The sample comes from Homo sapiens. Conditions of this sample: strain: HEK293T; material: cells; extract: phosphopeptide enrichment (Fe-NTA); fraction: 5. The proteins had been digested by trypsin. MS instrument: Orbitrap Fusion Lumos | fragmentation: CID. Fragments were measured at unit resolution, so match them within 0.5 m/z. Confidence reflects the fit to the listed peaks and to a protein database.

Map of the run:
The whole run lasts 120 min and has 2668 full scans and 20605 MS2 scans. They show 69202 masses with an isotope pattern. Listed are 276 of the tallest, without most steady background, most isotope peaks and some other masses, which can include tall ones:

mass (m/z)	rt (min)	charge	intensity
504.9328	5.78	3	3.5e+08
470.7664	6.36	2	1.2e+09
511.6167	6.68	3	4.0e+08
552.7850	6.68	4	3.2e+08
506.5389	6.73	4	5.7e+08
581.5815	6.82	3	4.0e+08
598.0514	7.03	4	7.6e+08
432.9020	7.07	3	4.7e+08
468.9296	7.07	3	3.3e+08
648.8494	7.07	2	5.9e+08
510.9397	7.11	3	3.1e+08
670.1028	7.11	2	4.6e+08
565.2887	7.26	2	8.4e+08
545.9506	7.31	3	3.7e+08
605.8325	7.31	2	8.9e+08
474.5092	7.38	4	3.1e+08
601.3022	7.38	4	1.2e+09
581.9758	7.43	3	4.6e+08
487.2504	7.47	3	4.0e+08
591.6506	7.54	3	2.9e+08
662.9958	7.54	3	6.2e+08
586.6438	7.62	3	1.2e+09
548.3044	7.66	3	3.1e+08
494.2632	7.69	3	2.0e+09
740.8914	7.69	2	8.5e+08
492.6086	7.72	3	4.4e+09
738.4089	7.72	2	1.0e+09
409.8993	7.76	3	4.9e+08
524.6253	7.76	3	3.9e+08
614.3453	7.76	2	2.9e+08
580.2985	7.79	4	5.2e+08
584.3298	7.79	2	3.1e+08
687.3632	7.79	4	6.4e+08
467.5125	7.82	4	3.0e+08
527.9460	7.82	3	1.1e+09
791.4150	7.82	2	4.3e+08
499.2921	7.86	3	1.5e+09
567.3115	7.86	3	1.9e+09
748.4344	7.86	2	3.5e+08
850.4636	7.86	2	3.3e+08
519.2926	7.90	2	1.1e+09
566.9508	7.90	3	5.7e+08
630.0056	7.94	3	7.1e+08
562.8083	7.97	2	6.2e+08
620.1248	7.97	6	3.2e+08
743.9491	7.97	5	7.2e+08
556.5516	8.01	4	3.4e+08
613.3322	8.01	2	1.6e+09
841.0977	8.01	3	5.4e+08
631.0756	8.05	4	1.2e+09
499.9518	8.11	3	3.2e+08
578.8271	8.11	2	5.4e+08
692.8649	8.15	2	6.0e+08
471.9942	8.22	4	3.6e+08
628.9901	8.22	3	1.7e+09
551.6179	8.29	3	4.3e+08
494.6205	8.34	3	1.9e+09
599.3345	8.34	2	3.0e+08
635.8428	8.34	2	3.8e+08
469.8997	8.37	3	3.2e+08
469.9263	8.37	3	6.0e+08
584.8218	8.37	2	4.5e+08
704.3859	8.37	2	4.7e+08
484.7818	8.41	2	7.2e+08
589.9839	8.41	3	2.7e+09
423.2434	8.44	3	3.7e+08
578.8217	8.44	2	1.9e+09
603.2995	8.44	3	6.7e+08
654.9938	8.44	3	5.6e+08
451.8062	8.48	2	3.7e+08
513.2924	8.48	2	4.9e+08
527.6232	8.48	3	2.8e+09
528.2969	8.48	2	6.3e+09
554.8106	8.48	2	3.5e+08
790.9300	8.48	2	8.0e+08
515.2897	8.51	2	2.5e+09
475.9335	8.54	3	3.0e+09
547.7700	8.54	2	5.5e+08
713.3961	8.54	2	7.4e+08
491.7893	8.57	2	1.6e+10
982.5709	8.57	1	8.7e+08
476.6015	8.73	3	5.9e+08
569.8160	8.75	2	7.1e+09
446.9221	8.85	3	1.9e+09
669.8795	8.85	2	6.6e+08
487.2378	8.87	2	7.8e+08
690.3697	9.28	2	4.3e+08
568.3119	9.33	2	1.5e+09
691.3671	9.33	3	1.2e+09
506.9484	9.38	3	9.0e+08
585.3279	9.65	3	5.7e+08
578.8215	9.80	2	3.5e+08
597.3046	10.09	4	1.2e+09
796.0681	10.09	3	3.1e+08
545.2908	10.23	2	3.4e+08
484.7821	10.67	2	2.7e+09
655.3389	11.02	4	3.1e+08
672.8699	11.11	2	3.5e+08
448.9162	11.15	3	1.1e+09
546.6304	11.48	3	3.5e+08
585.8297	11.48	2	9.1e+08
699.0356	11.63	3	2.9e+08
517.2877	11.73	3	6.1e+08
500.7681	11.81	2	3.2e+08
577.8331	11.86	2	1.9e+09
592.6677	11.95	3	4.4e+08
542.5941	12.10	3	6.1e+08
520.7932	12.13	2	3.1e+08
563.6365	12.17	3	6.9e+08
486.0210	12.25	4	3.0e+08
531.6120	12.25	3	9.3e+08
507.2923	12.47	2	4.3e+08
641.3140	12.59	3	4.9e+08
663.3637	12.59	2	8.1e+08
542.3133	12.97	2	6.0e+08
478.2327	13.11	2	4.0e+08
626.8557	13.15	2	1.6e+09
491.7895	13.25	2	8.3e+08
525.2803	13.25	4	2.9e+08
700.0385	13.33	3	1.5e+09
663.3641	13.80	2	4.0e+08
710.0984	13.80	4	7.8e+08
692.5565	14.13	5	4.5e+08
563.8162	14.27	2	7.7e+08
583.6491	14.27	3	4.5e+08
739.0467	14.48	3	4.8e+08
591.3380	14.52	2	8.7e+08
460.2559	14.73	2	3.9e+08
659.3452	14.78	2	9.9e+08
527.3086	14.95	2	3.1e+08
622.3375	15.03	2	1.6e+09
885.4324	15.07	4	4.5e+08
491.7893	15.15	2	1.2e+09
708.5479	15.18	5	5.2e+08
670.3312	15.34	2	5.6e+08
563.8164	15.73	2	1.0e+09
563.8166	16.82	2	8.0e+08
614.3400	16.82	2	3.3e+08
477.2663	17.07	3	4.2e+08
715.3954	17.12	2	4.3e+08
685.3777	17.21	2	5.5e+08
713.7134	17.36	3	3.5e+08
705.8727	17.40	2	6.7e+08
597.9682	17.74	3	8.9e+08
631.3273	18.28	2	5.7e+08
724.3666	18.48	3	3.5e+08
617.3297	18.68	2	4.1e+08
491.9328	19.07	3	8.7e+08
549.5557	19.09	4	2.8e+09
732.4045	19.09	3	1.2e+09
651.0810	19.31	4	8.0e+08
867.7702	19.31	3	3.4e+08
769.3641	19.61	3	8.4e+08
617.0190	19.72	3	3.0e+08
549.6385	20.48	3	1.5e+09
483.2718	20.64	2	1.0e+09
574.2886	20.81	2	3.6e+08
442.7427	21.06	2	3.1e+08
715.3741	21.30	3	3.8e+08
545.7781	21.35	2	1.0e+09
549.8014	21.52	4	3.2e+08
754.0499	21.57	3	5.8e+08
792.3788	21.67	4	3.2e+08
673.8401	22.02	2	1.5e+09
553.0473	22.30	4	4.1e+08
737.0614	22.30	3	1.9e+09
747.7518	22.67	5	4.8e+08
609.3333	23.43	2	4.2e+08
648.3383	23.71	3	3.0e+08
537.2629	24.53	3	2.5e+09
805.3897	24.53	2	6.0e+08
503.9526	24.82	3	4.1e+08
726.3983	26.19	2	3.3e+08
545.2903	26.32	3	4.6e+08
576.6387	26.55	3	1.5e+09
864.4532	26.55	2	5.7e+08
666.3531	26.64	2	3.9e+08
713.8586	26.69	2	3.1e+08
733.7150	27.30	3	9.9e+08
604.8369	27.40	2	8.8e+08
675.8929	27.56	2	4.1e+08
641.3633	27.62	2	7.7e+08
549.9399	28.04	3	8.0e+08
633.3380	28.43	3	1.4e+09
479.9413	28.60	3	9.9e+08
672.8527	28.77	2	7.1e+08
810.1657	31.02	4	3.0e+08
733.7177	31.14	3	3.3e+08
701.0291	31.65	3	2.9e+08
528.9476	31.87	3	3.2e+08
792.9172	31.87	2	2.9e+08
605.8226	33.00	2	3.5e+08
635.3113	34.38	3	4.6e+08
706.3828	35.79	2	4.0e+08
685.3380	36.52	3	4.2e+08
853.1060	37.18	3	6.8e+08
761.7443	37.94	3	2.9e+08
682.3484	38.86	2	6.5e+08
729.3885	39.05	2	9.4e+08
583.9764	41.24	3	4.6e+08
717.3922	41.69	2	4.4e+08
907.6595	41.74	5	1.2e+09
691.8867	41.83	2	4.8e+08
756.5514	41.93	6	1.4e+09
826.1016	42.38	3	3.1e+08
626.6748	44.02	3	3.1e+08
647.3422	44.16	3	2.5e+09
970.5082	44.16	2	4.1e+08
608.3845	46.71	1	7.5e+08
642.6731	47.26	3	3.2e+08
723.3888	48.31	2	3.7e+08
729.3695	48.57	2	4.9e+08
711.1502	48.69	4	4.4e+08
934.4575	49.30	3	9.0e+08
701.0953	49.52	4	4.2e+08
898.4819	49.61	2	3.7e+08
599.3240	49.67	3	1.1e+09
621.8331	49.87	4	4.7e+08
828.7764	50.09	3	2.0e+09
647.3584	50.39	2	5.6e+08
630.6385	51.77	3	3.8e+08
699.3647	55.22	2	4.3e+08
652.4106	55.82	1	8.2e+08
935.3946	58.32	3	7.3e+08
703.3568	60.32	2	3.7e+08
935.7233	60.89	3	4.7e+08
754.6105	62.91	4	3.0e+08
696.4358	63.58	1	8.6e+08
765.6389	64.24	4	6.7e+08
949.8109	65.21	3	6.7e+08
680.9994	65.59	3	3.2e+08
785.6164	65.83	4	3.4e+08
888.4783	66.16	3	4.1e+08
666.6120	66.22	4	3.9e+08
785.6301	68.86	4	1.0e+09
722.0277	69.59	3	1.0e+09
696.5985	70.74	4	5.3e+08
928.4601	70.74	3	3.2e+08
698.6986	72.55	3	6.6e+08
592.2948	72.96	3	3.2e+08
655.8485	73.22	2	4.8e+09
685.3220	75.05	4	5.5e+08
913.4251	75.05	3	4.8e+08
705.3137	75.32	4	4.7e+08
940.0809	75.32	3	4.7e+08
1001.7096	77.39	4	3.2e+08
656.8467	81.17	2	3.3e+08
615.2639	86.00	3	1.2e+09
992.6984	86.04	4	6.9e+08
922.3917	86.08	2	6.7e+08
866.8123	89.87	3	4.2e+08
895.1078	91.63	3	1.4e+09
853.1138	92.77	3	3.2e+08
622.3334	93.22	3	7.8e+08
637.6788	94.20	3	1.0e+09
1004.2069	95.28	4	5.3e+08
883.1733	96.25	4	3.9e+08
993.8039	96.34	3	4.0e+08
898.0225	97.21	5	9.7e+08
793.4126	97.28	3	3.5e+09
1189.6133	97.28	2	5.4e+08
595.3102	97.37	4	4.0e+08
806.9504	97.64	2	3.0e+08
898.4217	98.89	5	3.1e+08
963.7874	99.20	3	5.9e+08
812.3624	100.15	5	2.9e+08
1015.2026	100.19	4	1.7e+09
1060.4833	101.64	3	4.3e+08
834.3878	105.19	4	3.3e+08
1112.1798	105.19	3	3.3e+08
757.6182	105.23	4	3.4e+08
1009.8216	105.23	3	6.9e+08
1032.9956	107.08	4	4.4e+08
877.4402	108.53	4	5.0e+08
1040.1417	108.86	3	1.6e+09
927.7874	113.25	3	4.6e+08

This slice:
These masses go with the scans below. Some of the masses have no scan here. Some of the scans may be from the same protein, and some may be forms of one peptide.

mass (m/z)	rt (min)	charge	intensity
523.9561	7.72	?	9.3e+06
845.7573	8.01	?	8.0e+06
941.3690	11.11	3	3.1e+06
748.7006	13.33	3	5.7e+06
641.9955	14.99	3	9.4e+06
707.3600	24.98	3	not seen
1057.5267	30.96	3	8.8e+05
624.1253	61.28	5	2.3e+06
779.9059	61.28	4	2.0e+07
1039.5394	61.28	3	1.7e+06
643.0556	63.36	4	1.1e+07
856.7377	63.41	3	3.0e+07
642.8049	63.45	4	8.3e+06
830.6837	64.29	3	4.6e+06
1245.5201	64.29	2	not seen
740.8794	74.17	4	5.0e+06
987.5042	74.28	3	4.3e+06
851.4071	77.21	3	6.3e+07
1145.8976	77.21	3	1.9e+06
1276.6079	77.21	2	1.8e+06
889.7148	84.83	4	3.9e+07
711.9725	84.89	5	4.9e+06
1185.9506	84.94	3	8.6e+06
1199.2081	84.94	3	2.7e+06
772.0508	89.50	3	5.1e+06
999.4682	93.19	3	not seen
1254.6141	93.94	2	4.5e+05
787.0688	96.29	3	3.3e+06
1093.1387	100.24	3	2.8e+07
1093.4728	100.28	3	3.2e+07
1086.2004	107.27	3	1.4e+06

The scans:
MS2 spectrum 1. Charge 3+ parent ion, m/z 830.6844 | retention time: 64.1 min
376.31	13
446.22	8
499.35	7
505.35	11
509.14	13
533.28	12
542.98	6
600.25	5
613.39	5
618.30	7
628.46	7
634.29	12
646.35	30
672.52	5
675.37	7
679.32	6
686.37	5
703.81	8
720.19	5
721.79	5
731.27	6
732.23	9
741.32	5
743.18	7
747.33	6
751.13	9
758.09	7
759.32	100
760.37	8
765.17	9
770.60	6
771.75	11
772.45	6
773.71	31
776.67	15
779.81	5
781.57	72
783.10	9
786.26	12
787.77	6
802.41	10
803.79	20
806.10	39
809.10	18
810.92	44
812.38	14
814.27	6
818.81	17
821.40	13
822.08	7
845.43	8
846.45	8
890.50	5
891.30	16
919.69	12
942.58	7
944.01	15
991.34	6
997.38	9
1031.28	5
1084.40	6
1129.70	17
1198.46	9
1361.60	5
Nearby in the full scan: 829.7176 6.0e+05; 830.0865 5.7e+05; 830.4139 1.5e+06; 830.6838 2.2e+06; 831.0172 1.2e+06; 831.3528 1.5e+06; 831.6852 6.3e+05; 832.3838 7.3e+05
Candidate peptides:
1. [TMT6plex]-MGMGNNYSGGYGT[Phospho]PDGLGGYGR 98%
Source protein: Heterogeneous nuclear ribonucleoprotein H3 (HNRNPH3, P31942)
Interpreted peaks: {"y9^2": 446.22, "y5": 509.14, "y12^2": 646.35, "y13^2": 675.37, "y7": 679.32, "y14^2": 703.81, "b5": 720.19, "y15^2": 747.33, "b13-H3PO4^2": 751.13, "y16-H3PO4^2": 779.81, "y9": 891.30, "b17^2": 991.34, "b7": 997.38, "y11-H3PO4": 1031.28, "b8": 1084.40, "b10": 1198.46, "b11": 1361.60}

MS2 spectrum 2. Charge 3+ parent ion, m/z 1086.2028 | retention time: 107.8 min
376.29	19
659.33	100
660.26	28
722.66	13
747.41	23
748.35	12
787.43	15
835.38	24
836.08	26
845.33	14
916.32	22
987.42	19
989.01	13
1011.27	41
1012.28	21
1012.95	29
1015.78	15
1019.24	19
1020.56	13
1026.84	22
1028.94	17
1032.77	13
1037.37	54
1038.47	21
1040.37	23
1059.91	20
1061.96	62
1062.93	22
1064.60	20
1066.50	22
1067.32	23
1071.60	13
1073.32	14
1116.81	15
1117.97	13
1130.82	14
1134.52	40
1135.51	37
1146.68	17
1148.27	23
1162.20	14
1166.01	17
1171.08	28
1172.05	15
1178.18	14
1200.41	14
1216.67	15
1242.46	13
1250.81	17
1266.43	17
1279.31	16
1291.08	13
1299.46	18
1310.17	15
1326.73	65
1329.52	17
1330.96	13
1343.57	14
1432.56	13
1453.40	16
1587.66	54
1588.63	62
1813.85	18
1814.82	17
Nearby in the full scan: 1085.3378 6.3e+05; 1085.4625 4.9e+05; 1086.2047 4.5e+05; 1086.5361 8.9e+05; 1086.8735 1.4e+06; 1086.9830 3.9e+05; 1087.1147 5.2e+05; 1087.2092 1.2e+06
Candidate peptides:
1. [TMT6plex]-STFS[Phospho]LPEEEEEPEPLVFAEQPSVK[TMT6plex] 45%
2. [TMT6plex]-S[Phospho]TFSLPEEEEEPEPLVFAEQPSVK[TMT6plex] 25%
3. [TMT6plex]-ST[Phospho]FSLPEEEEEPEPLVFAEQPSVK[TMT6plex] 25%
Source protein: E3 ubiquitin-protein ligase TRAF7 (TRAF7, Q6Q0C0)
Interpreted peaks for the first candidate: {"y1": 376.29, "y4": 659.33, "y4+i": 660.26, "y11^2": 722.66, "b5-H3PO4": 747.41, "b5-H3PO4+i": 748.35, "y5": 787.43, "y13^2": 835.38, "b5": 845.33, "y6": 916.32, "y7": 987.42, "y16^2": 1028.94, "b16^2": 1061.96, "b7": 1071.60, "y8": 1134.52, "b18-H2O^2": 1162.20, "b18^2": 1171.08, "b8": 1200.41, "y9-NH3": 1216.67, "b20-H3PO4^2": 1250.81, "b20^2 or b21-H3PO4^2": 1299.46, "b9": 1329.52, "b11": 1587.66, "b11+i": 1588.63, "b13": 1813.85, "b13+i": 1814.82}

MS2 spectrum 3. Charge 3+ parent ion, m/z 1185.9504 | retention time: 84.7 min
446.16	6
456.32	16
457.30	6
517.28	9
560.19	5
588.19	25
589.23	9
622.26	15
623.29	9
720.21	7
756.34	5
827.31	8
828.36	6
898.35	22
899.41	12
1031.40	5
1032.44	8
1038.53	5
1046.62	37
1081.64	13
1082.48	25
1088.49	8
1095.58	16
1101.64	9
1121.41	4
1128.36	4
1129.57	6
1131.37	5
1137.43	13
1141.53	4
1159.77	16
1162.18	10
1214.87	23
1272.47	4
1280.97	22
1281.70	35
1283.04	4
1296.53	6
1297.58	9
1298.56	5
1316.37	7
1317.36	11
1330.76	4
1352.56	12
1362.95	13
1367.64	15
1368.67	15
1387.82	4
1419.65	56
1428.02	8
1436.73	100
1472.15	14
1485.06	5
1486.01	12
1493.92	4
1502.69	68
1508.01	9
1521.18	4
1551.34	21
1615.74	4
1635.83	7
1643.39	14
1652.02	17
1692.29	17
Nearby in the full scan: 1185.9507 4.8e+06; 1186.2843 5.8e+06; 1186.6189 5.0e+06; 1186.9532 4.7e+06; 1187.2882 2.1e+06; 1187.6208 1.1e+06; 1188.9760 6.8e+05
Candidate peptides:
1. [TMT6plex]-ESAAPAAAPTAEAPPPSVVTRPEPQALPS[Phospho]PAIR 98%
Source protein: Probable ATP-dependent RNA helicase DDX17 (DDX17, Q92841)
Interpreted peaks: {"b2": 446.16, "y4": 456.32, "y4+i": 457.30, "b3": 517.28, "a4": 560.19, "b4": 588.19, "b4+i": 589.23, "y6-H3PO4": 622.26, "y6": 720.21, "b6": 756.34, "b7": 827.31, "b7+i": 828.36, "b8": 898.35, "b8+i": 899.41, "y10-H3PO4": 1031.40, "y9": 1032.44, "y19^2": 1046.62, "y21-H3PO4^2": 1081.64, "y20^2": 1095.58, "y10": 1129.57, "y24^2 or y25-H3PO4^2": 1280.97, "b12": 1296.53, "y26-H3PO4^2": 1316.37, "b13": 1367.64, "b13+i": 1368.67, "y28^2": 1436.73, "y29^2": 1485.06}

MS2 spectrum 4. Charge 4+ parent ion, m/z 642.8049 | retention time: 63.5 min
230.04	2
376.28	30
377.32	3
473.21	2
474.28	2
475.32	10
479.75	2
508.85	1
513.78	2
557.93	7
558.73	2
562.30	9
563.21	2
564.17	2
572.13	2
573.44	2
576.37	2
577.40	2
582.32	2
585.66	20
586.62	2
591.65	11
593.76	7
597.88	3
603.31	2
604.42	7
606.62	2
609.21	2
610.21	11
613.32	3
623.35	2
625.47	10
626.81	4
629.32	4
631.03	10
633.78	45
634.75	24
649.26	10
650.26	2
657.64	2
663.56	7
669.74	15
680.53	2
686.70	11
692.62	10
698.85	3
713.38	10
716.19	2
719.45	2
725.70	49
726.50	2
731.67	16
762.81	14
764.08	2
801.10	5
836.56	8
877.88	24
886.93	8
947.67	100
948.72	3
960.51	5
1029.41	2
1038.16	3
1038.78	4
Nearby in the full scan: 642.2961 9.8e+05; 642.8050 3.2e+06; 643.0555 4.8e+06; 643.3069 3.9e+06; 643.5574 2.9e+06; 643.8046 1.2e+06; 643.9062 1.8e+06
Candidate peptides:
1. [TMT6plex]-AGDRNS[Phospho]EDDGVVM[Oxidation]TFSSVK[TMT6plex] 95%
Source protein: Protein AATF (AATF, Q9NY61)
Interpreted peaks: {"y1": 376.28, "y1+i": 377.32, "y2": 475.32, "y3": 562.30, "y3+i": 563.21, "b4": 629.32, "y4": 649.26, "y4+i": 650.26, "b11^2": 713.38, "b12^2": 762.81, "b13^2": 836.56, "b14-H2O^2": 877.88, "b14^2": 886.93, "b15^2": 960.51}

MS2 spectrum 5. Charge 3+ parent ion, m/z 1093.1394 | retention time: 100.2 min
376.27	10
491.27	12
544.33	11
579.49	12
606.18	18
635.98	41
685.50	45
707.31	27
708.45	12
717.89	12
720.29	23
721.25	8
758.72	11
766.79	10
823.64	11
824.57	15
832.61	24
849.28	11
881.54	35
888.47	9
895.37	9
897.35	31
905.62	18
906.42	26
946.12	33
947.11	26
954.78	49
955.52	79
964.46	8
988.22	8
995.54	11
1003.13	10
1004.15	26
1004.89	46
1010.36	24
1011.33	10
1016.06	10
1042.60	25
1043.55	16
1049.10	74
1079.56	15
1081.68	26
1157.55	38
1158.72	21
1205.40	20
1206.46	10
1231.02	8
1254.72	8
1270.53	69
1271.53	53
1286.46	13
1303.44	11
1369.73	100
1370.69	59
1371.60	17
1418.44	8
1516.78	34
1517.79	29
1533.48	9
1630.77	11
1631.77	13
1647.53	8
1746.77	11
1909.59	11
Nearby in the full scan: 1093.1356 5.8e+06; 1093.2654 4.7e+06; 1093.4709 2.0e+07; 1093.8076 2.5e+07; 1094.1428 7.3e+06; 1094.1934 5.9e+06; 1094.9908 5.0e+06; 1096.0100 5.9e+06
Candidate peptides:
1. [TMT6plex]-NSLYSTDFIVFNDNDGS[Phospho]DDENDDK[TMT6plex] 99%
Source protein: Zinc finger protein 292 (ZNF292, O60281)
Interpreted peaks: {"y1": 376.27, "y2": 491.27, "b3": 544.33, "y3": 606.18, "b9^2": 635.98, "b10^2": 685.50, "b4": 707.31, "b4+i": 708.45, "y11-H3PO4^2": 717.89, "y4": 720.29, "y4+i": 721.25, "y11^2": 766.79, "y12^2": 824.57, "y5": 849.28, "y13^2": 881.54, "b6": 895.37, "y14^2": 954.78, "y6": 964.46, "b15^2": 988.22, "y15-H2O^2": 995.54, "y15^2": 1004.15, "b7": 1010.36, "b7+i": 1011.33, "y7": 1079.56, "b8 or b18^2": 1157.55, "y9-H3PO4": 1205.40, "y9-H3PO4+i": 1206.46, "b20-H3PO4^2": 1231.02, "b9": 1270.53, "b9+i": 1271.53, "y20^2 or y9-NH3": 1286.46, "y9": 1303.44, "b10": 1369.73, "b10+i": 1370.69, "y10": 1418.44, "b11": 1516.78, "b11+i": 1517.79, "b12": 1630.77, "b12+i": 1631.77, "y12": 1647.53}

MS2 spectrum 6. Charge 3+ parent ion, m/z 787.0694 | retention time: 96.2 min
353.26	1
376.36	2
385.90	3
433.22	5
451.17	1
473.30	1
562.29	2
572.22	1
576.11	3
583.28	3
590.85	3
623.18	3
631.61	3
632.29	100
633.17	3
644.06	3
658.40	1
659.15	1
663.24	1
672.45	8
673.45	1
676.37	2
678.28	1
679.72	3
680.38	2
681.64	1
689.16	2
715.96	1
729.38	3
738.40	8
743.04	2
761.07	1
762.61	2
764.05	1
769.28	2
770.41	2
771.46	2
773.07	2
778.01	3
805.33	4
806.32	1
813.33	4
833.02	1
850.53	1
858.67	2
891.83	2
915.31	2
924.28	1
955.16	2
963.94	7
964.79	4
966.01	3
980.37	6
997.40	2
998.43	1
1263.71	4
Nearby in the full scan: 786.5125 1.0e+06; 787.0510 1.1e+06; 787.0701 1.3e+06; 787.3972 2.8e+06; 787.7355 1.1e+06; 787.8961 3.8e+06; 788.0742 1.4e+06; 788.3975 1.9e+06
Candidate peptides:
1. [TMT6plex]-QLGQDLLNS[Phospho]YIENEGK[TMT6plex] 99%
Source protein: Heat shock 70 kDa protein 4L (HSPA4L, O95757)
Interpreted peaks: {"y1": 376.36, "y2": 433.22, "y8-H3PO4^2": 576.11, "b9-H3PO4^2": 590.85, "b10-H3PO4^2": 672.45, "y4": 676.37, "y10^2": 738.40, "b11^2": 778.01, "y5": 805.33, "y5+i": 806.32, "b14^2": 963.94}

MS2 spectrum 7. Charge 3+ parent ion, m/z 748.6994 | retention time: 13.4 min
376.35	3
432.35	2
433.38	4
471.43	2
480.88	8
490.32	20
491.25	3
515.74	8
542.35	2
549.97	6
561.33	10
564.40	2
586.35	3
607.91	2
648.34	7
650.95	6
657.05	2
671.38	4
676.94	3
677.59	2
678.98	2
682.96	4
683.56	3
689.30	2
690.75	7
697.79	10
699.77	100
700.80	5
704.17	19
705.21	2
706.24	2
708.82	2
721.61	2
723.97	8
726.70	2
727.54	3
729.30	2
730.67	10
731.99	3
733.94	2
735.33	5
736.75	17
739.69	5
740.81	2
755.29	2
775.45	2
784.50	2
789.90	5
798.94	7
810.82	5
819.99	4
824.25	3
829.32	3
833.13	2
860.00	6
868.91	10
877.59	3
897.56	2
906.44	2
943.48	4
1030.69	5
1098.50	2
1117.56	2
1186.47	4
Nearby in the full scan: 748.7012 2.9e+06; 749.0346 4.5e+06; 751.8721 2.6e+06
Candidate peptides:
1. [TMT6plex]-QIAESANSSS[Phospho]PQSSAGGK[TMT6plex] 95%
Source protein: Probable helicase with zinc finger domain (HELZ, P42694)
Interpreted peaks: {"y1": 376.35, "y2": 433.38, "y3": 490.32, "y3+i": 491.25, "b3": 542.35, "y4": 561.33, "y5": 648.34, "b4": 671.38, "y12-H2O^2 or y12-NH3^2": 699.77, "b13^2": 798.94, "b15-H2O^2": 868.91, "b16^2": 906.44, "b9": 1117.56, "b10-H3PO4": 1186.47}

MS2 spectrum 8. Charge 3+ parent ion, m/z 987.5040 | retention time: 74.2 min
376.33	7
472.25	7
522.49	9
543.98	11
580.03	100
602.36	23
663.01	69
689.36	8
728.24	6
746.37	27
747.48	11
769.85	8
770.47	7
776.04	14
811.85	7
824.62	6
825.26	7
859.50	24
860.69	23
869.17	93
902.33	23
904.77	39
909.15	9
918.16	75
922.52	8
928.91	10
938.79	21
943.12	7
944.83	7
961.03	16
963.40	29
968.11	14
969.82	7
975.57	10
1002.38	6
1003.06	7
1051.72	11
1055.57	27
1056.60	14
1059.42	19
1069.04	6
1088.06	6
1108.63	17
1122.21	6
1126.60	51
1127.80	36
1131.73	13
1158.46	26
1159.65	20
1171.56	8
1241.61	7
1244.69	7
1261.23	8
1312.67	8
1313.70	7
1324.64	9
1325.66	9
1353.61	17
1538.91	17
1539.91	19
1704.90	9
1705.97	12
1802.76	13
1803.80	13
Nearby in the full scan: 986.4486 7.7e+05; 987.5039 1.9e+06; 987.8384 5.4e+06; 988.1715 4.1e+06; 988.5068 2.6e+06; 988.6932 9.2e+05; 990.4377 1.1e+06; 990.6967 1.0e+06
Candidate peptides:
1. [TMT6plex]-LEQTSVRDPS[Phospho]PEADAPVLGSPEK[TMT6plex] 99%
Source protein: Protein CASC3 (CASC3, O15234)
Interpreted peaks: {"y1": 376.33, "b2": 472.25, "b7^2": 522.49, "b8^2": 580.03, "y3": 602.36, "b10-H3PO4^2": 663.01, "y4": 689.36, "y5": 746.37, "y5+i": 747.48, "y13^2": 769.85, "b12-H3PO4^2": 776.04, "b13-H3PO4^2": 811.85, "y6": 859.50, "b14-H3PO4^2": 869.17, "y15^2": 902.33, "b15-H3PO4^2": 904.77, "b14-H2O^2": 909.15, "b14^2": 918.16, "b17^2": 1051.72, "y8": 1055.57, "y8+i": 1056.60, "b18-H3PO4^2": 1059.42, "b19-H3PO4^2": 1088.06, "y9": 1126.60, "b8": 1158.46, "b8+i": 1159.65, "y10": 1241.61, "y11": 1312.67, "y11+i": 1313.70, "b10-H3PO4": 1324.64, "b10-H3PO4+i": 1325.66, "y13": 1538.91, "y13+i": 1539.91, "y15-H3PO4": 1704.90, "y15": 1802.76, "y15+i": 1803.80}

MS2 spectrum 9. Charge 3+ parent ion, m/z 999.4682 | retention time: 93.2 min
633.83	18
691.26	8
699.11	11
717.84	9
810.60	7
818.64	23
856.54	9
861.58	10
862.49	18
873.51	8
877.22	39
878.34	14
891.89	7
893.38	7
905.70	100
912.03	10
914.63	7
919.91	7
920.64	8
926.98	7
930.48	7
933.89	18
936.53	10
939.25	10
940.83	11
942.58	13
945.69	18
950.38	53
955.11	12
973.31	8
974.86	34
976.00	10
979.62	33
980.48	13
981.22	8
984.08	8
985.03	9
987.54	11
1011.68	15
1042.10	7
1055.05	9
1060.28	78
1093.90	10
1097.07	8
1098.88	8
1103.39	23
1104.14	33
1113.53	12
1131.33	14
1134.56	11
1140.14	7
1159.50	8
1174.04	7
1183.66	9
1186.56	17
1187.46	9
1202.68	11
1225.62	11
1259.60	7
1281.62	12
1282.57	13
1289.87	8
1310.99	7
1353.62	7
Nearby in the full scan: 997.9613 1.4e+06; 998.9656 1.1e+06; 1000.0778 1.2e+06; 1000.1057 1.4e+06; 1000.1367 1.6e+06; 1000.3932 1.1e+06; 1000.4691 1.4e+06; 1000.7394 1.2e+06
Candidate peptides:
1. [TMT6plex]-FTLC[Carbamidomethyl]SHGVQAGDLHLSVSEVQS[Phospho]C[Carbamidomethyl]R 45%
2. [TMT6plex]-FTLC[Carbamidomethyl]SHGVQAGDLHLSVS[Phospho]EVQSC[Carbamidomethyl]R 10%
Source protein: Valine--tRNA ligase, mitochondrial (VARS2, Q5ST30), if the peptide is right
Interpreted peaks for the first candidate: {"y11^2": 691.26, "b14^2": 877.22, "y18^2": 1011.68, "b8-H2O": 1113.53, "y9": 1131.33, "b19^2": 1134.56, "b9": 1259.60, "b22-H3PO4^2": 1282.57}

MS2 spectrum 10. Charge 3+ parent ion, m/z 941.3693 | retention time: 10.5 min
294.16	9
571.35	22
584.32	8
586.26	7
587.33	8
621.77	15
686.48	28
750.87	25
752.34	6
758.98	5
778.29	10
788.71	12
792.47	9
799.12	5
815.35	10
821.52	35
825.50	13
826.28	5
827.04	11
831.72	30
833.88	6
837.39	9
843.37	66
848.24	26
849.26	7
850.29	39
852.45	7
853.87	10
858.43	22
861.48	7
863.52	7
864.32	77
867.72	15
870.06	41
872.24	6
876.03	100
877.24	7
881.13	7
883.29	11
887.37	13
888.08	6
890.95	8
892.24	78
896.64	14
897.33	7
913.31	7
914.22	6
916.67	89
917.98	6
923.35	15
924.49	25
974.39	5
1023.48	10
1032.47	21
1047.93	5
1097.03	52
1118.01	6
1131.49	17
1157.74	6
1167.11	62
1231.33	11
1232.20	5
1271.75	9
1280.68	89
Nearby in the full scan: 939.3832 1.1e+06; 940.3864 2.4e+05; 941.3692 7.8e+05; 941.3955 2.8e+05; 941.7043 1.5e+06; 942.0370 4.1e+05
Candidate peptides:
1. [TMT6plex]-K[TMT6plex]PAQEETEETS[Phospho]S[Phospho]QES[Phospho]AEED 85%
2. [TMT6plex]-K[TMT6plex]PAQEETEET[Phospho]S[Phospho]SQES[Phospho]AEED 10%
3. [TMT6plex]-K[TMT6plex]PAQEETEET[Phospho]SS[Phospho]QES[Phospho]AEED 5%
Source protein: High mobility group protein HMGI-C (HMGA2, P52926)
Interpreted peaks for the first candidate: {"b1^2": 294.16, "b6^2": 571.35, "b1": 587.33, "b7^2": 621.77, "b8^2": 686.48, "b9^2": 750.87, "b10-H2O^2": 792.47, "b11-H2O^2": 876.03, "y7": 887.37, "b13-H2O^2": 1023.48, "b13^2": 1032.47, "b14-H3PO4^2": 1047.93, "b14^2": 1097.03, "b15-H3PO4^2": 1131.49, "b16-H3PO4^2": 1167.11, "b17-H2O^2": 1271.75, "b17^2": 1280.68}

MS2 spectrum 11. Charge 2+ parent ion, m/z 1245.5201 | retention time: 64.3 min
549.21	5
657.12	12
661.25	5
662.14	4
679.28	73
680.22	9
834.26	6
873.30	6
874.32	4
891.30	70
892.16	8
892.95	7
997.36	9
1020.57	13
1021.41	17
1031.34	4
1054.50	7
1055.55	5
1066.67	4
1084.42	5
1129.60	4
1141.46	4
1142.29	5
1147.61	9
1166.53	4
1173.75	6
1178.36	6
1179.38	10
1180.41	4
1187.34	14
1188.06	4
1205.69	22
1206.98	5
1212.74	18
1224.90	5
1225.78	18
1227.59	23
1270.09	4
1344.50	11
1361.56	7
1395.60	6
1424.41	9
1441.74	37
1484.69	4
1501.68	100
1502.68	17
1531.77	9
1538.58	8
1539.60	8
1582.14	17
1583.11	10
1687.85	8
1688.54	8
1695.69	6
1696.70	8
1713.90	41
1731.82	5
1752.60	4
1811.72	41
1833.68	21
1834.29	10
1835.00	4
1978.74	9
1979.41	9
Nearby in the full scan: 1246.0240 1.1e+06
Same neutral mass as scan 1, at another charge and at about the same time. Shared peaks include that scan's b7, b8, b11, y7 and y9.
Candidate peptides:
1. [TMT6plex]-MGMGNNYSGGYGT[Phospho]PDGLGGYGR 90%
Source protein: Heterogeneous nuclear ribonucleoprotein H3 (HNRNPH3, P31942)
Interpreted peaks: {"b3": 549.21, "y7-H2O": 661.25, "y7": 679.28, "y7+i": 680.22, "b6": 834.26, "y9-H2O": 873.30, "y9": 891.30, "y9+i": 892.16, "b7": 997.36, "y11-H3PO4": 1031.34, "y10-H2O": 1054.50, "y10-H2O+i": 1055.55, "b8": 1084.42, "y11": 1129.60, "b9": 1141.46, "b11-NH3": 1344.50, "b11": 1361.56, "y15-H3PO4": 1395.60, "b13-H3PO4": 1501.68, "b13-H3PO4+i": 1502.68, "b14": 1696.70, "b15-H3PO4": 1713.90, "y17-H2O": 1752.60, "b15": 1811.72}

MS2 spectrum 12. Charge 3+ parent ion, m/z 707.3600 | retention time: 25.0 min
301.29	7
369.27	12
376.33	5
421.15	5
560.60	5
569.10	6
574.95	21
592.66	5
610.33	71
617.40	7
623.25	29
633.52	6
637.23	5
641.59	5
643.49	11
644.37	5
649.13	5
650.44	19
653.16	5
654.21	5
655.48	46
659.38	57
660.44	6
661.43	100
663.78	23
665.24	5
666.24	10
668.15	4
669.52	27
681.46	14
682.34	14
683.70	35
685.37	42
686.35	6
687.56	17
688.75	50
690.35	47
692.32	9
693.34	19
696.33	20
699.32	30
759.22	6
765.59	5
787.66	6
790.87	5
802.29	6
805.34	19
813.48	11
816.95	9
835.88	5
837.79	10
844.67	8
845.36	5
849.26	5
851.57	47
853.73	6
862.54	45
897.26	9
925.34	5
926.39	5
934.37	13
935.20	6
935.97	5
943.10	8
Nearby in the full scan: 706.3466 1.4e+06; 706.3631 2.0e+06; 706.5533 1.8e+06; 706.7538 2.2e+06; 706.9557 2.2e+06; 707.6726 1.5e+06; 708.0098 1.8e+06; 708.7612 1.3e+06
Candidate peptides: none found

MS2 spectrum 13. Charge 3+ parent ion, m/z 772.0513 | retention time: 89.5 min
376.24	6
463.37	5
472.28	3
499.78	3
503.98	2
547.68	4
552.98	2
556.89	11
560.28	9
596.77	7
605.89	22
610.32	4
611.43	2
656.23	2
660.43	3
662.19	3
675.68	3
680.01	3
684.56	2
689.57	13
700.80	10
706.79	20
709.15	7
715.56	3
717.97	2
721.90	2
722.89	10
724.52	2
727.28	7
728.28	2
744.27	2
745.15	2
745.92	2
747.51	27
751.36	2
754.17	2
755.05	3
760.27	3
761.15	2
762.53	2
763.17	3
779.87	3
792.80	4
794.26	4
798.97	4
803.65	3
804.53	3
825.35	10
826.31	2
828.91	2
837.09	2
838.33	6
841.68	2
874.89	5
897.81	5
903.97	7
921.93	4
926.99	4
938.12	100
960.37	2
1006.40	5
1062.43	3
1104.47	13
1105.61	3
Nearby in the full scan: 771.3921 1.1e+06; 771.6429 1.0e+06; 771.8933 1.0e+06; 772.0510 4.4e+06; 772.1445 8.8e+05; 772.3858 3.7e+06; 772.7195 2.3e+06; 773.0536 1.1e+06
Candidate peptides:
1. [TMT6plex]-ELPSLS[Phospho]PAPDTGLS[Phospho]PSK[TMT6plex] 90%
2. [TMT6plex]-ELPS[Phospho]LSPAPDTGLS[Phospho]PSK[TMT6plex] 5%
Source protein: Isoform 2 of Phosphatidylinositol 4-kinase beta (PI4KB, Q9UBF8-2) (or a close relative)
Interpreted peaks for the first candidate: {"y1": 376.24, "b2": 472.28, "y9-H3PO4^2": 556.89, "y3": 560.28, "y9^2": 605.89, "b11-H2O^2 or b11-NH3^2": 700.80, "y4": 727.28, "y4+i": 728.28, "b5-H2O": 751.36, "b14-H3PO4^2": 828.91, "y15^2": 921.93, "b8": 1104.47, "b8+i": 1105.61}

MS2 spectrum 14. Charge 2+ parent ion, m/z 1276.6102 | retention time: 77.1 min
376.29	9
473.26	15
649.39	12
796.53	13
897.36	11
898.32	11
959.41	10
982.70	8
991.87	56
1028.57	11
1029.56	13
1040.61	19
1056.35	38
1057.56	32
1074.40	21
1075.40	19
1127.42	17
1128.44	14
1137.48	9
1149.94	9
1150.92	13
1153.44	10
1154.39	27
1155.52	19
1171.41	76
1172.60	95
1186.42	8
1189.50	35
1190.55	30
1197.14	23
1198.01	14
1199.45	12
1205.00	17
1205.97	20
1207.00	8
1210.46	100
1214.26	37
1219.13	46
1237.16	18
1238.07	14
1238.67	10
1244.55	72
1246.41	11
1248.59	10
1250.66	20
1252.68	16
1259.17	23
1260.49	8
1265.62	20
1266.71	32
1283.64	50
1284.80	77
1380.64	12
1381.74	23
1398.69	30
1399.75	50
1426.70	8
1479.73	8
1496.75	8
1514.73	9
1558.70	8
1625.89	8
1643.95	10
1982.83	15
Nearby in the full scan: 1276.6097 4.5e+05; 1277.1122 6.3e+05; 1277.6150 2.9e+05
Candidate peptides:
1. [TMT6plex]-AGDRNS[Phospho]EDDGVVMTFSSVK[TMT6plex] 99%
Source protein: Protein AATF (AATF, Q9NY61)
Interpreted peaks: {"y1": 376.29, "b3": 473.26, "y4": 649.39, "y5": 796.53, "y6": 897.36, "y16-H3PO4^2": 991.87, "y7": 1028.57, "y16^2": 1040.61, "b8-H3PO4": 1056.35, "y8": 1127.42, "y8+i": 1128.44, "b8-NH3": 1137.48, "b8": 1154.39, "b8+i": 1155.52, "b9-H3PO4": 1171.41, "y10-H2O": 1265.62, "y10": 1283.64, "y11-H2O": 1380.64, "y11-NH3": 1381.74, "y11": 1398.69, "b12-H3PO4": 1426.70, "y12-NH3 or a12": 1496.75, "y13-NH3": 1625.89}

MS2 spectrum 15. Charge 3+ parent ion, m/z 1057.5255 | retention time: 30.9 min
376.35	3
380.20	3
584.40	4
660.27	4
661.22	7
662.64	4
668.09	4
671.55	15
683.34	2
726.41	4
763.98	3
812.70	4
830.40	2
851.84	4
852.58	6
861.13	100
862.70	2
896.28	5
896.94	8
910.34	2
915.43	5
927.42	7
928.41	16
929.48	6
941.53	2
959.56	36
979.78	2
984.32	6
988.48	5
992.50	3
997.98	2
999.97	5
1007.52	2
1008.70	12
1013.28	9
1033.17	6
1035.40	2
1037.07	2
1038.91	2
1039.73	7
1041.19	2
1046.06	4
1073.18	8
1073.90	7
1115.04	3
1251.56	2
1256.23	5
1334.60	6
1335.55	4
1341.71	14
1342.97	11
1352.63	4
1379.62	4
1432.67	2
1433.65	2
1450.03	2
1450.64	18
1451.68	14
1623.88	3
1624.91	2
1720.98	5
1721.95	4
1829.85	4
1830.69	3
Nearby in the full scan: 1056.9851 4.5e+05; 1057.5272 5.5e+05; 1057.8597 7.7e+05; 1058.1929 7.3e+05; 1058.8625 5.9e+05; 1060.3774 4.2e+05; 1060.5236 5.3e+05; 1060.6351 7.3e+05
Candidate peptides:
1. [TMT6plex]-SSQQPS[Phospho]TPQ[Deamidated]QAPPGQPQQGTFVAHK[TMT6plex] 40%
2. [TMT6plex]-SSQ[Deamidated]QPS[Phospho]TPQQAPPGQPQQGTFVAHK[TMT6plex] 20%
3. [TMT6plex]-SSQQ[Deamidated]PS[Phospho]TPQQAPPGQPQQGTFVAHK[TMT6plex] 20%
4. [TMT6plex]-SSQQPS[Phospho]TPQQ[Deamidated]APPGQPQQGTFVAHK[TMT6plex] 10%
Source protein: Zinc finger CCCH domain-containing protein 18 (ZC3H18, Q86VM9)
Interpreted peaks for the first candidate: {"y3": 584.40, "b4": 660.27, "y10^2": 671.55, "y4": 683.34, "y12^2": 763.98, "y5": 830.40, "y14^2": 861.13, "b7-H3PO4": 927.42, "y7": 988.48, "b7-H2O": 1007.52, "y18^2": 1073.18, "b9": 1251.56, "y21^2": 1256.23, "y10": 1341.71, "b11-H3PO4": 1352.63, "b10": 1379.62, "b11-H2O": 1432.67, "b11": 1450.64, "b11+i": 1451.68, "y13": 1623.88, "y13+i": 1624.91, "y14": 1720.98, "y14+i": 1721.95, "b15": 1829.85, "b15+i": 1830.69}

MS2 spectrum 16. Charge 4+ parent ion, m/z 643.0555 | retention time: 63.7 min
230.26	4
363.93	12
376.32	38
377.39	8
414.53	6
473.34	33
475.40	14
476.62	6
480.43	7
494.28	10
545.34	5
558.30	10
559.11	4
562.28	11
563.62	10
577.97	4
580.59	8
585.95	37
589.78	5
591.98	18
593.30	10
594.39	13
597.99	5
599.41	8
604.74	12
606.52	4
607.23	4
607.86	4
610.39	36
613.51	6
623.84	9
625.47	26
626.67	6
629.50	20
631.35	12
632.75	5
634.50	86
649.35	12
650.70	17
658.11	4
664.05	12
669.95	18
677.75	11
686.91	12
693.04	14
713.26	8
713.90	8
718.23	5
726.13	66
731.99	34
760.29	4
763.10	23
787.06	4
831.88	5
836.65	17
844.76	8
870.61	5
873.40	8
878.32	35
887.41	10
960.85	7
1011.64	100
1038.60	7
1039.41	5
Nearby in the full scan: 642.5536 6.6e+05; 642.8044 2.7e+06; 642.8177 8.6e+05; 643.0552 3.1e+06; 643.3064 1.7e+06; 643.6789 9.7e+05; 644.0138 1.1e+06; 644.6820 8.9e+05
Candidate peptides:
1. [TMT6plex]-AGDRNS[Phospho]EDDGVVM[Oxidation]TFSSVK[TMT6plex] picked at isotope +1 95%
Source protein: Protein AATF (AATF, Q9NY61)
Interpreted peaks: {"y1": 376.32, "y1+i": 377.39, "b3": 473.34, "y2": 475.40, "y3": 562.28, "b8^2": 577.97, "b4": 629.50, "y4-H2O": 631.35, "y4": 649.35, "y10^2": 650.70, "b10^2": 664.05, "b11^2": 713.26, "b12^2": 763.10, "b13^2": 836.65, "b17-H2O^2": 1038.60}

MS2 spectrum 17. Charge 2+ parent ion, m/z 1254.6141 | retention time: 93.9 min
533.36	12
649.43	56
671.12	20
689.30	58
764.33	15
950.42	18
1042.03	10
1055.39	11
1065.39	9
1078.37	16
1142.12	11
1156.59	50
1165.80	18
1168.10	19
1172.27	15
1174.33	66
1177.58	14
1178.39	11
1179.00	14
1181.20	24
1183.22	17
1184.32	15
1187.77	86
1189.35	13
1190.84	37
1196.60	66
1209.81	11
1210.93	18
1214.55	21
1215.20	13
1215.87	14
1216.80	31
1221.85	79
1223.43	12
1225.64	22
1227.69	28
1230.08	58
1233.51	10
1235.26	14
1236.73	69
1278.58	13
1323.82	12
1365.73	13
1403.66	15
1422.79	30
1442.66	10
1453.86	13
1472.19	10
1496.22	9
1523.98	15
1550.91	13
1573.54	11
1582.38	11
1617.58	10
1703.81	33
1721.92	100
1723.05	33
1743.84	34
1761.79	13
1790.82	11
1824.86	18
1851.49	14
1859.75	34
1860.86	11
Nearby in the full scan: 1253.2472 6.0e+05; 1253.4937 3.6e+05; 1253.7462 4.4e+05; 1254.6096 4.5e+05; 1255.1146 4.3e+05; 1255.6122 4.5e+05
Candidate peptides:
1. [TMT6plex]-DTSSS[Phospho]PTTGSTVQSVDLIFTR 65%
2. [TMT6plex]-DTSS[Phospho]SPTTGSTVQSVDLIFTR 15%
Source protein: RWD domain-containing protein 2B (RWDD2B, P57060), if the peptide is right
Interpreted peaks for the first candidate: {"b3": 533.36, "y5": 649.43, "b5-H3PO4": 689.30, "y6": 764.33, "y8": 950.42, "y10": 1177.58, "y10+i": 1178.39, "b11-H3PO4": 1233.51, "y11": 1278.58, "y12": 1365.73, "y13": 1422.79, "y16": 1721.92, "y16+i": 1723.05, "b16-H3PO4": 1761.79, "b16": 1859.75, "b16+i": 1860.86}

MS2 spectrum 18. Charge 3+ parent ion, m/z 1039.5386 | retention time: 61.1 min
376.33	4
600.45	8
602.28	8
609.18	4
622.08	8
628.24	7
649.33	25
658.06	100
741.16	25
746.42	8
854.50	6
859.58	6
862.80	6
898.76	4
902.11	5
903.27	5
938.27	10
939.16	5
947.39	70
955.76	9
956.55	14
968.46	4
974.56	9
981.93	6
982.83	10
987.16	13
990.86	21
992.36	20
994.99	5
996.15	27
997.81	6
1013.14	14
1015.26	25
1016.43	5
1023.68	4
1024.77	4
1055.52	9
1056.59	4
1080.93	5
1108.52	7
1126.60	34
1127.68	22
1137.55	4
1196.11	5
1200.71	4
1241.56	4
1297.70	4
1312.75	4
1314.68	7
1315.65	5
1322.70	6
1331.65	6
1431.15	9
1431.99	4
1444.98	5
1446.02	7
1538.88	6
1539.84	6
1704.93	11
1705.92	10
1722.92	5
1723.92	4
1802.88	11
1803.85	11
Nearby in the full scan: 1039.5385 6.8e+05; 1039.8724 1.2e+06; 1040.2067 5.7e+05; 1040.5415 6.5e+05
Compared with scan 8, this peptide measures about 156.10 Da heavier. Shared peaks include that scan's y6, y8, y9, y10, y11, y13, y15 and y15^2. Shifted by that mass, divided by the ion's charge: scan 8's b2 to 628.24 (b3 here), b8 to 1314.68 (b9 here), b8^2 to 658.06 (b9^2 here), b14^2 to 996.15 (b15^2 here).
Candidate peptides:
1. [TMT6plex]-RLEQTSVRDPS[Phospho]PEADAPVLGSPEK[TMT6plex] 98%
Source protein: Protein CASC3 (CASC3, O15234)
Interpreted peaks: {"y1": 376.33, "y3": 602.28, "b3": 628.24, "b9^2": 658.06, "b11-H3PO4^2": 741.16, "y5": 746.42, "y6": 859.58, "y15^2": 902.11, "b14^2": 938.27, "b15-H3PO4^2": 947.39, "b16-H3PO4^2": 982.83, "b15-H2O^2": 987.16, "b15^2": 996.15, "y8": 1055.52, "y8+i": 1056.59, "y9": 1126.60, "y9+i": 1127.68, "b19-H3PO4^2": 1137.55, "y21-H3PO4^2": 1196.11, "y10": 1241.56, "y11": 1312.75, "b9": 1314.68, "b9+i": 1315.65, "y13": 1538.88, "y13+i": 1539.84, "y15-H3PO4": 1704.93, "y15-H3PO4+i": 1705.92, "y15": 1802.88, "y15+i": 1803.85}

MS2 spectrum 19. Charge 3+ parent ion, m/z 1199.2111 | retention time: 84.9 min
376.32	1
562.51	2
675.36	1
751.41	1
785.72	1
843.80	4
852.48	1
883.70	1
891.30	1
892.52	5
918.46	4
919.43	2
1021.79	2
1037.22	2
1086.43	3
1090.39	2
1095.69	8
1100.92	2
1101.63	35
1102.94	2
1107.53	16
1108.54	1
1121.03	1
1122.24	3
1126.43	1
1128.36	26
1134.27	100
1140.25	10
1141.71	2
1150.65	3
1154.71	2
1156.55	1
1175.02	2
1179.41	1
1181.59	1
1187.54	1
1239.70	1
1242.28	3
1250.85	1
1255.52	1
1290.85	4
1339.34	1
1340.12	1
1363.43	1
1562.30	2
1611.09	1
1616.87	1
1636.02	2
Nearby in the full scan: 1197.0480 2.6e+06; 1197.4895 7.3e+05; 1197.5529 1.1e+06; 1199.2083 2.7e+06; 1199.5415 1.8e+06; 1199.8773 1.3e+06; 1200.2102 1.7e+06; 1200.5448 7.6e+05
Candidate peptides:
1. [TMT6plex]-K[TMT6plex]SEDS[Phospho]LLRNSDEEES[Phospho]AS[Phospho]ESELWK[TMT6plex] 35%
2. [TMT6plex]-K[TMT6plex]SEDSLLRNS[Phospho]DEEES[Phospho]AS[Phospho]ESELWK[TMT6plex] 25%
3. [TMT6plex]-K[TMT6plex]SEDSLLRNS[Phospho]DEEES[Phospho]ASES[Phospho]ELWK[TMT6plex] 15%
4. [TMT6plex]-K[TMT6plex]SEDS[Phospho]LLRNSDEEES[Phospho]ASES[Phospho]ELWK[TMT6plex] 5%
Source protein: Protein FRA10AC1 (FRA10AC1, Q70Z53), if the peptide is right
Interpreted peaks for the first candidate: {"b11-H3PO4^2": 843.80, "b11^2": 892.52, "b4": 918.46, "b4+i": 919.43, "b14^2": 1086.43, "y16-H2O^2": 1134.27, "y17-H3PO4^2": 1150.65, "y19-H3PO4^2": 1290.85}

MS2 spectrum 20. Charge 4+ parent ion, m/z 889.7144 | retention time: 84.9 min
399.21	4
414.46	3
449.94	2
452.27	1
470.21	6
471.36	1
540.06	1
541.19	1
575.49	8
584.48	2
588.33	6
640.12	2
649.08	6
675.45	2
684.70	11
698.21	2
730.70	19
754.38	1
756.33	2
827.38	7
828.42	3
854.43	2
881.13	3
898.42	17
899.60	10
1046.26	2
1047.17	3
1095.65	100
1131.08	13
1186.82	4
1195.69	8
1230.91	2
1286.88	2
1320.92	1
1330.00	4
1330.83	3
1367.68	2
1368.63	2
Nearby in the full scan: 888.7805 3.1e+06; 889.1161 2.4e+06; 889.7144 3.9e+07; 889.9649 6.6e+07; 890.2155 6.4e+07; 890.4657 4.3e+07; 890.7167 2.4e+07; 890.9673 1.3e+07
Same neutral mass as scan 3, at another charge and at about the same time. Recurring here: that scan's b4, b6, b7, b8 and b13.
Candidate peptides:
1. [TMT6plex]-ESAAPAAAPTAEAPPPSVVTRPEPQALPS[Phospho]PAIR 55%
2. [TMT6plex]-ESAAPAAAPTAEAPPPS[Phospho]VVTRPEPQALPSPAIR 20%
3. [TMT6plex]-ESAAPAAAPTAEAPPPSVVT[Phospho]RPEPQALPSPAIR 10%
Source protein: Probable ATP-dependent RNA helicase DDX17 (DDX17, Q92841)
Interpreted peaks for the first candidate: {"b11-H2O^2": 575.49, "b4": 588.33, "b13^2": 684.70, "y19^3": 698.21, "y20^3": 730.70, "b6": 756.33, "b7": 827.38, "b7+i": 828.42, "b8": 898.42, "b8+i": 899.60, "y20-H3PO4^2": 1046.26, "y21^2": 1131.08, "y25^2": 1330.00, "b13": 1367.68, "b13+i": 1368.63}

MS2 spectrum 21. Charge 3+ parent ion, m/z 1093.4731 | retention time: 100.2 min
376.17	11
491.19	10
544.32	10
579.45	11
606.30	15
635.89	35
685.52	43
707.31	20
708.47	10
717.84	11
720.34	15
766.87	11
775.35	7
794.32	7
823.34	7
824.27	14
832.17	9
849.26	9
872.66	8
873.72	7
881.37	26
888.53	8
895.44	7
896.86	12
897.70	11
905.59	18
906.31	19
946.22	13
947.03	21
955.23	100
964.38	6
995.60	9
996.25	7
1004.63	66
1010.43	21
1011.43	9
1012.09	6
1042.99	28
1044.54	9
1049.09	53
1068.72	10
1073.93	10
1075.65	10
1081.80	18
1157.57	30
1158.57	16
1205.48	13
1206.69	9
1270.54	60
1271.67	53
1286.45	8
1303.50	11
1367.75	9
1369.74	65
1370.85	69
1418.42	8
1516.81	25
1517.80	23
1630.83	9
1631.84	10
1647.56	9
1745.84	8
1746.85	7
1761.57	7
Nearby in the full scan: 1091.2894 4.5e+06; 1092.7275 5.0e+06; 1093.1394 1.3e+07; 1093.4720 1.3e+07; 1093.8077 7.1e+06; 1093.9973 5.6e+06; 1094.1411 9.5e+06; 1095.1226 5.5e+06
Candidate peptides:
1. [TMT6plex]-NSLYSTDFIVFNDNDGS[Phospho]DDENDDK[TMT6plex] picked at isotope +1 85%
2. [TMT6plex]-NSLYSTDFIVFN[Deamidated]DNDGS[Phospho]DDENDDK[TMT6plex] 10%
Source protein: Zinc finger protein 292 (ZNF292, O60281)
Interpreted peaks for the first candidate: {"y1": 376.17, "y2": 491.19, "b3": 544.32, "b8^2": 579.45, "y3": 606.30, "b9^2": 635.89, "b10^2": 685.52, "b4": 707.31, "b4+i": 708.47, "y11-H3PO4^2": 717.84, "y4": 720.34, "y11^2": 766.87, "y12-H3PO4^2": 775.35, "b5": 794.32, "y12^2": 824.27, "y5": 849.26, "y13^2": 881.37, "b6": 895.44, "y14^2": 955.23, "y6": 964.38, "y15-H2O^2": 995.60, "y15^2": 1004.63, "b7": 1010.43, "b7+i": 1011.43, "y16-H3PO4^2": 1012.09, "b8 or b18^2": 1157.57, "y9-H3PO4": 1205.48, "b9 or b20-H2O^2": 1270.54, "y9": 1303.50, "y21^2": 1367.75, "b10": 1369.74, "b10+i": 1370.85, "y10": 1418.42, "b11": 1516.81, "b11+i": 1517.80, "b12": 1630.83, "b12+i": 1631.84, "y12": 1647.56, "b13": 1745.84, "b13+i": 1746.85, "y13": 1761.57}

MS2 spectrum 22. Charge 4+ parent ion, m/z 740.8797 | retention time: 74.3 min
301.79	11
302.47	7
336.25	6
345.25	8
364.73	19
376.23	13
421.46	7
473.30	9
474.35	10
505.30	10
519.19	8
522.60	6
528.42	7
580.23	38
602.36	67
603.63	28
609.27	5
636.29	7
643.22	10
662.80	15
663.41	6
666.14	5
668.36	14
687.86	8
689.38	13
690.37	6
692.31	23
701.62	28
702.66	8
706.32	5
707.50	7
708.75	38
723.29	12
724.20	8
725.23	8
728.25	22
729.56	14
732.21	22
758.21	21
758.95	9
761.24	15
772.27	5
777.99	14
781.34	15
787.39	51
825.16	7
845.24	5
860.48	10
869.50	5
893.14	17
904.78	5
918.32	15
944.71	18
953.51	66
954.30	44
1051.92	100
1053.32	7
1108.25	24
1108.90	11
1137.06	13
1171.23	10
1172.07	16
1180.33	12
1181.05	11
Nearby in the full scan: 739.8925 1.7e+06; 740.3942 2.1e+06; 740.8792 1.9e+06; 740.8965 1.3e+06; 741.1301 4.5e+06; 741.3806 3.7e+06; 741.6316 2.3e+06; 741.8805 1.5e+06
The same neutral mass as scan 8, at another charge and at about the same time. The peaks in common include that scan's b7^2, b8^2, b14^2, b17^2, y1, y3 and y4.
Candidate peptides:
1. [TMT6plex]-LEQTSVRDPS[Phospho]PEADAPVLGSPEK[TMT6plex] 80%
2. [TMT6plex]-LEQTS[Phospho]VRDPSPEADAPVLGSPEK[TMT6plex] 10%
3. [TMT6plex]-LEQT[Phospho]SVRDPSPEADAPVLGSPEK[TMT6plex] 5%
Source protein: Protein CASC3 (CASC3, O15234)
Interpreted peaks for the first candidate: {"y3^2": 301.79, "y4^2": 345.25, "y1": 376.23, "y2": 505.30, "b7^2": 522.60, "y8^2": 528.42, "b8^2": 580.23, "y3": 602.36, "b10-H3PO4^2": 662.80, "y4": 689.38, "y4+i": 690.37, "y17^3": 692.31, "y18^3": 725.23, "b12^2": 825.16, "b13^2": 860.48, "b15-H3PO4^2": 904.78, "b14^2": 918.32, "b15^2": 953.51, "b17^2": 1051.92, "b18^2": 1108.25, "b20-H2O^2": 1171.23, "b20^2": 1180.33, "y20^2": 1181.05}

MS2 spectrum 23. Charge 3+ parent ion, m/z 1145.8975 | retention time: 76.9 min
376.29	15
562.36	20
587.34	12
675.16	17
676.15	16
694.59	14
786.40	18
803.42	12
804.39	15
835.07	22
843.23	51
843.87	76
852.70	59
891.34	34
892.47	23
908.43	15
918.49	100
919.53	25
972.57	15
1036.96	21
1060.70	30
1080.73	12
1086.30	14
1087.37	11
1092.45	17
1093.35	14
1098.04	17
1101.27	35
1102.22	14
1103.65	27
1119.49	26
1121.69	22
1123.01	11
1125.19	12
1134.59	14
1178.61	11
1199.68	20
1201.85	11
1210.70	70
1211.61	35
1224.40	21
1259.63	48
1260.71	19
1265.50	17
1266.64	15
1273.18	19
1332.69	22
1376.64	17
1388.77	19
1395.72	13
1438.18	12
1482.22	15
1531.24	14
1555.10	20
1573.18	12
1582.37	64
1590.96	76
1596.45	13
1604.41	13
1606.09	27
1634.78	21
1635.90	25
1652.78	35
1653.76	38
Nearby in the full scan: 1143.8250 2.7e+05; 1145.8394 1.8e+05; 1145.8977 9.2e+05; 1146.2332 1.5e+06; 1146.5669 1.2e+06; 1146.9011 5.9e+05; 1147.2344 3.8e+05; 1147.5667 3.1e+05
Candidate peptides:
1. [TMT6plex]-K[TMT6plex]SEDSLLRNS[Phospho]DEEESASESELWK[TMT6plex] 90%
2. [TMT6plex]-K[TMT6plex]SEDS[Phospho]LLRNSDEEESASESELWK[TMT6plex] 5%
Source protein: Protein FRA10AC1 (FRA10AC1, Q70Z53)
Interpreted peaks for the first candidate: {"y1": 376.29, "y2": 562.36, "b1": 587.34, "b8^2": 694.59, "b3": 803.42, "y4": 804.39, "b10^2": 835.07, "b11-H3PO4^2": 843.87, "y5": 891.34, "b4": 918.49, "b4+i": 919.53, "b13-H3PO4^2": 972.57, "b14-H3PO4^2": 1036.96, "b15-H3PO4^2": 1080.73, "b14^2": 1086.30, "y8": 1178.61, "b17-H2O^2": 1199.68, "y19-H3PO4^2": 1210.70, "b18-H3PO4^2": 1224.40, "y19^2": 1259.63, "y9": 1265.50, "y9+i": 1266.64, "b18^2": 1273.18, "b21-H3PO4^2": 1388.77, "y12": 1652.78, "y12+i": 1653.76}

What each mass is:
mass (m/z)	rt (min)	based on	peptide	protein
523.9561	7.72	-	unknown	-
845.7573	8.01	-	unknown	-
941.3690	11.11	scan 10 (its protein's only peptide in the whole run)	[TMT6plex]-K[TMT6plex]PAQEETEETS[Phospho]S[Phospho]QES[Phospho]AEED (site uncertain)	HMGA2 (rests on one peptide)
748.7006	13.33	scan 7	[TMT6plex]-QIAESANSSS[Phospho]PQSSAGGK[TMT6plex]	HELZ
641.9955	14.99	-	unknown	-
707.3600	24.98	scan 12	unknown	-
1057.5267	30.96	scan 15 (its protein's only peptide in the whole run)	[TMT6plex]-SSQQPS[Phospho]TPQ[Deamidated]QAPPGQPQQGTFVAHK[TMT6plex] (uncertain)	ZC3H18 (rests on one peptide)
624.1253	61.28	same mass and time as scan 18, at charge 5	[TMT6plex]-RLEQTSVRDPS[Phospho]PEADAPVLGSPEK[TMT6plex]	CASC3
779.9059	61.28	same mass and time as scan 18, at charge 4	[TMT6plex]-RLEQTSVRDPS[Phospho]PEADAPVLGSPEK[TMT6plex]	CASC3
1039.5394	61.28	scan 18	[TMT6plex]-RLEQTSVRDPS[Phospho]PEADAPVLGSPEK[TMT6plex]	CASC3
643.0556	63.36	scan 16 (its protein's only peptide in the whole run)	[TMT6plex]-AGDRNS[Phospho]EDDGVVM[Oxidation]TFSSVK[TMT6plex] picked at isotope +1	AATF (rests on one peptide)
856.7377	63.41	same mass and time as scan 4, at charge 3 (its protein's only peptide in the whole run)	[TMT6plex]-AGDRNS[Phospho]EDDGVVM[Oxidation]TFSSVK[TMT6plex]	AATF (rests on one peptide)
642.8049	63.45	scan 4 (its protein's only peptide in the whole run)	[TMT6plex]-AGDRNS[Phospho]EDDGVVM[Oxidation]TFSSVK[TMT6plex]	AATF (rests on one peptide)
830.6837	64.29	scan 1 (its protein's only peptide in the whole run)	[TMT6plex]-MGMGNNYSGGYGT[Phospho]PDGLGGYGR	HNRNPH3 (rests on one peptide)
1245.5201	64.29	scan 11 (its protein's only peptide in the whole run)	[TMT6plex]-MGMGNNYSGGYGT[Phospho]PDGLGGYGR	HNRNPH3 (rests on one peptide)
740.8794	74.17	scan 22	[TMT6plex]-LEQTSVRDPS[Phospho]PEADAPVLGSPEK[TMT6plex] (site uncertain)	CASC3
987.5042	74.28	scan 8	[TMT6plex]-LEQTSVRDPS[Phospho]PEADAPVLGSPEK[TMT6plex]	CASC3
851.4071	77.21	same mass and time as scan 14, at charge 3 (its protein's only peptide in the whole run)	[TMT6plex]-AGDRNS[Phospho]EDDGVVMTFSSVK[TMT6plex]	AATF (rests on one peptide)
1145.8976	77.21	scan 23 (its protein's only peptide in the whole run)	[TMT6plex]-K[TMT6plex]SEDSLLRNS[Phospho]DEEESASESELWK[TMT6plex] (site uncertain)	FRA10AC1 (rests on one peptide)
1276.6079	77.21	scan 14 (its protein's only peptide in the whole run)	[TMT6plex]-AGDRNS[Phospho]EDDGVVMTFSSVK[TMT6plex]	AATF (rests on one peptide)
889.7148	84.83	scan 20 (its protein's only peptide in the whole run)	[TMT6plex]-ESAAPAAAPTAEAPPPSVVTRPEPQALPS[Phospho]PAIR (site uncertain)	DDX17 (rests on one peptide)
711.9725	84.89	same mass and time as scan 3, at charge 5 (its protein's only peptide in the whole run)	[TMT6plex]-ESAAPAAAPTAEAPPPSVVTRPEPQALPS[Phospho]PAIR	DDX17 (rests on one peptide)
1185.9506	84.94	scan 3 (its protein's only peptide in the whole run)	[TMT6plex]-ESAAPAAAPTAEAPPPSVVTRPEPQALPS[Phospho]PAIR	DDX17 (rests on one peptide)
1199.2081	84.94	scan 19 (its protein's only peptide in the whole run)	[TMT6plex]-K[TMT6plex]SEDS[Phospho]LLRNSDEEES[Phospho]AS[Phospho]ESELWK[TMT6plex] (only a guess)	FRA10AC1, if the peptide is right (rests on one peptide)
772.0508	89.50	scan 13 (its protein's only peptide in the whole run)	[TMT6plex]-ELPSLS[Phospho]PAPDTGLS[Phospho]PSK[TMT6plex] (site uncertain)	PI4KB (or a close relative) (rests on one peptide)
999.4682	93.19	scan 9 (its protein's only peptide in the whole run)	[TMT6plex]-FTLC[Carbamidomethyl]SHGVQAGDLHLSVSEVQS[Phospho]C[Carbamidomethyl]R (only a guess)	VARS2, if the peptide is right (rests on one peptide)
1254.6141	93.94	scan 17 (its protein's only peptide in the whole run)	[TMT6plex]-DTSSS[Phospho]PTTGSTVQSVDLIFTR (uncertain)	RWDD2B, if the peptide is right (rests on one peptide)
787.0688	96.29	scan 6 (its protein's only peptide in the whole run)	[TMT6plex]-QLGQDLLNS[Phospho]YIENEGK[TMT6plex]	HSPA4L (rests on one peptide)
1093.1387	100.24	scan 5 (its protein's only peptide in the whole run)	[TMT6plex]-NSLYSTDFIVFNDNDGS[Phospho]DDENDDK[TMT6plex]	ZNF292 (rests on one peptide)
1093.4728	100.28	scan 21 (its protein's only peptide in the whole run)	[TMT6plex]-NSLYSTDFIVFNDNDGS[Phospho]DDENDDK[TMT6plex] picked at isotope +1	ZNF292 (rests on one peptide)
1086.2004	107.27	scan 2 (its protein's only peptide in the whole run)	[TMT6plex]-STFS[Phospho]LPEEEEEPEPLVFAEQPSVK[TMT6plex] (site uncertain)	TRAF7 (rests on one peptide)

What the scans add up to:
- Scans 8, 18 and 22: 2 peptides of Protein CASC3 (CASC3, O15234). These scans cover residues 353-376 of its 703 residues.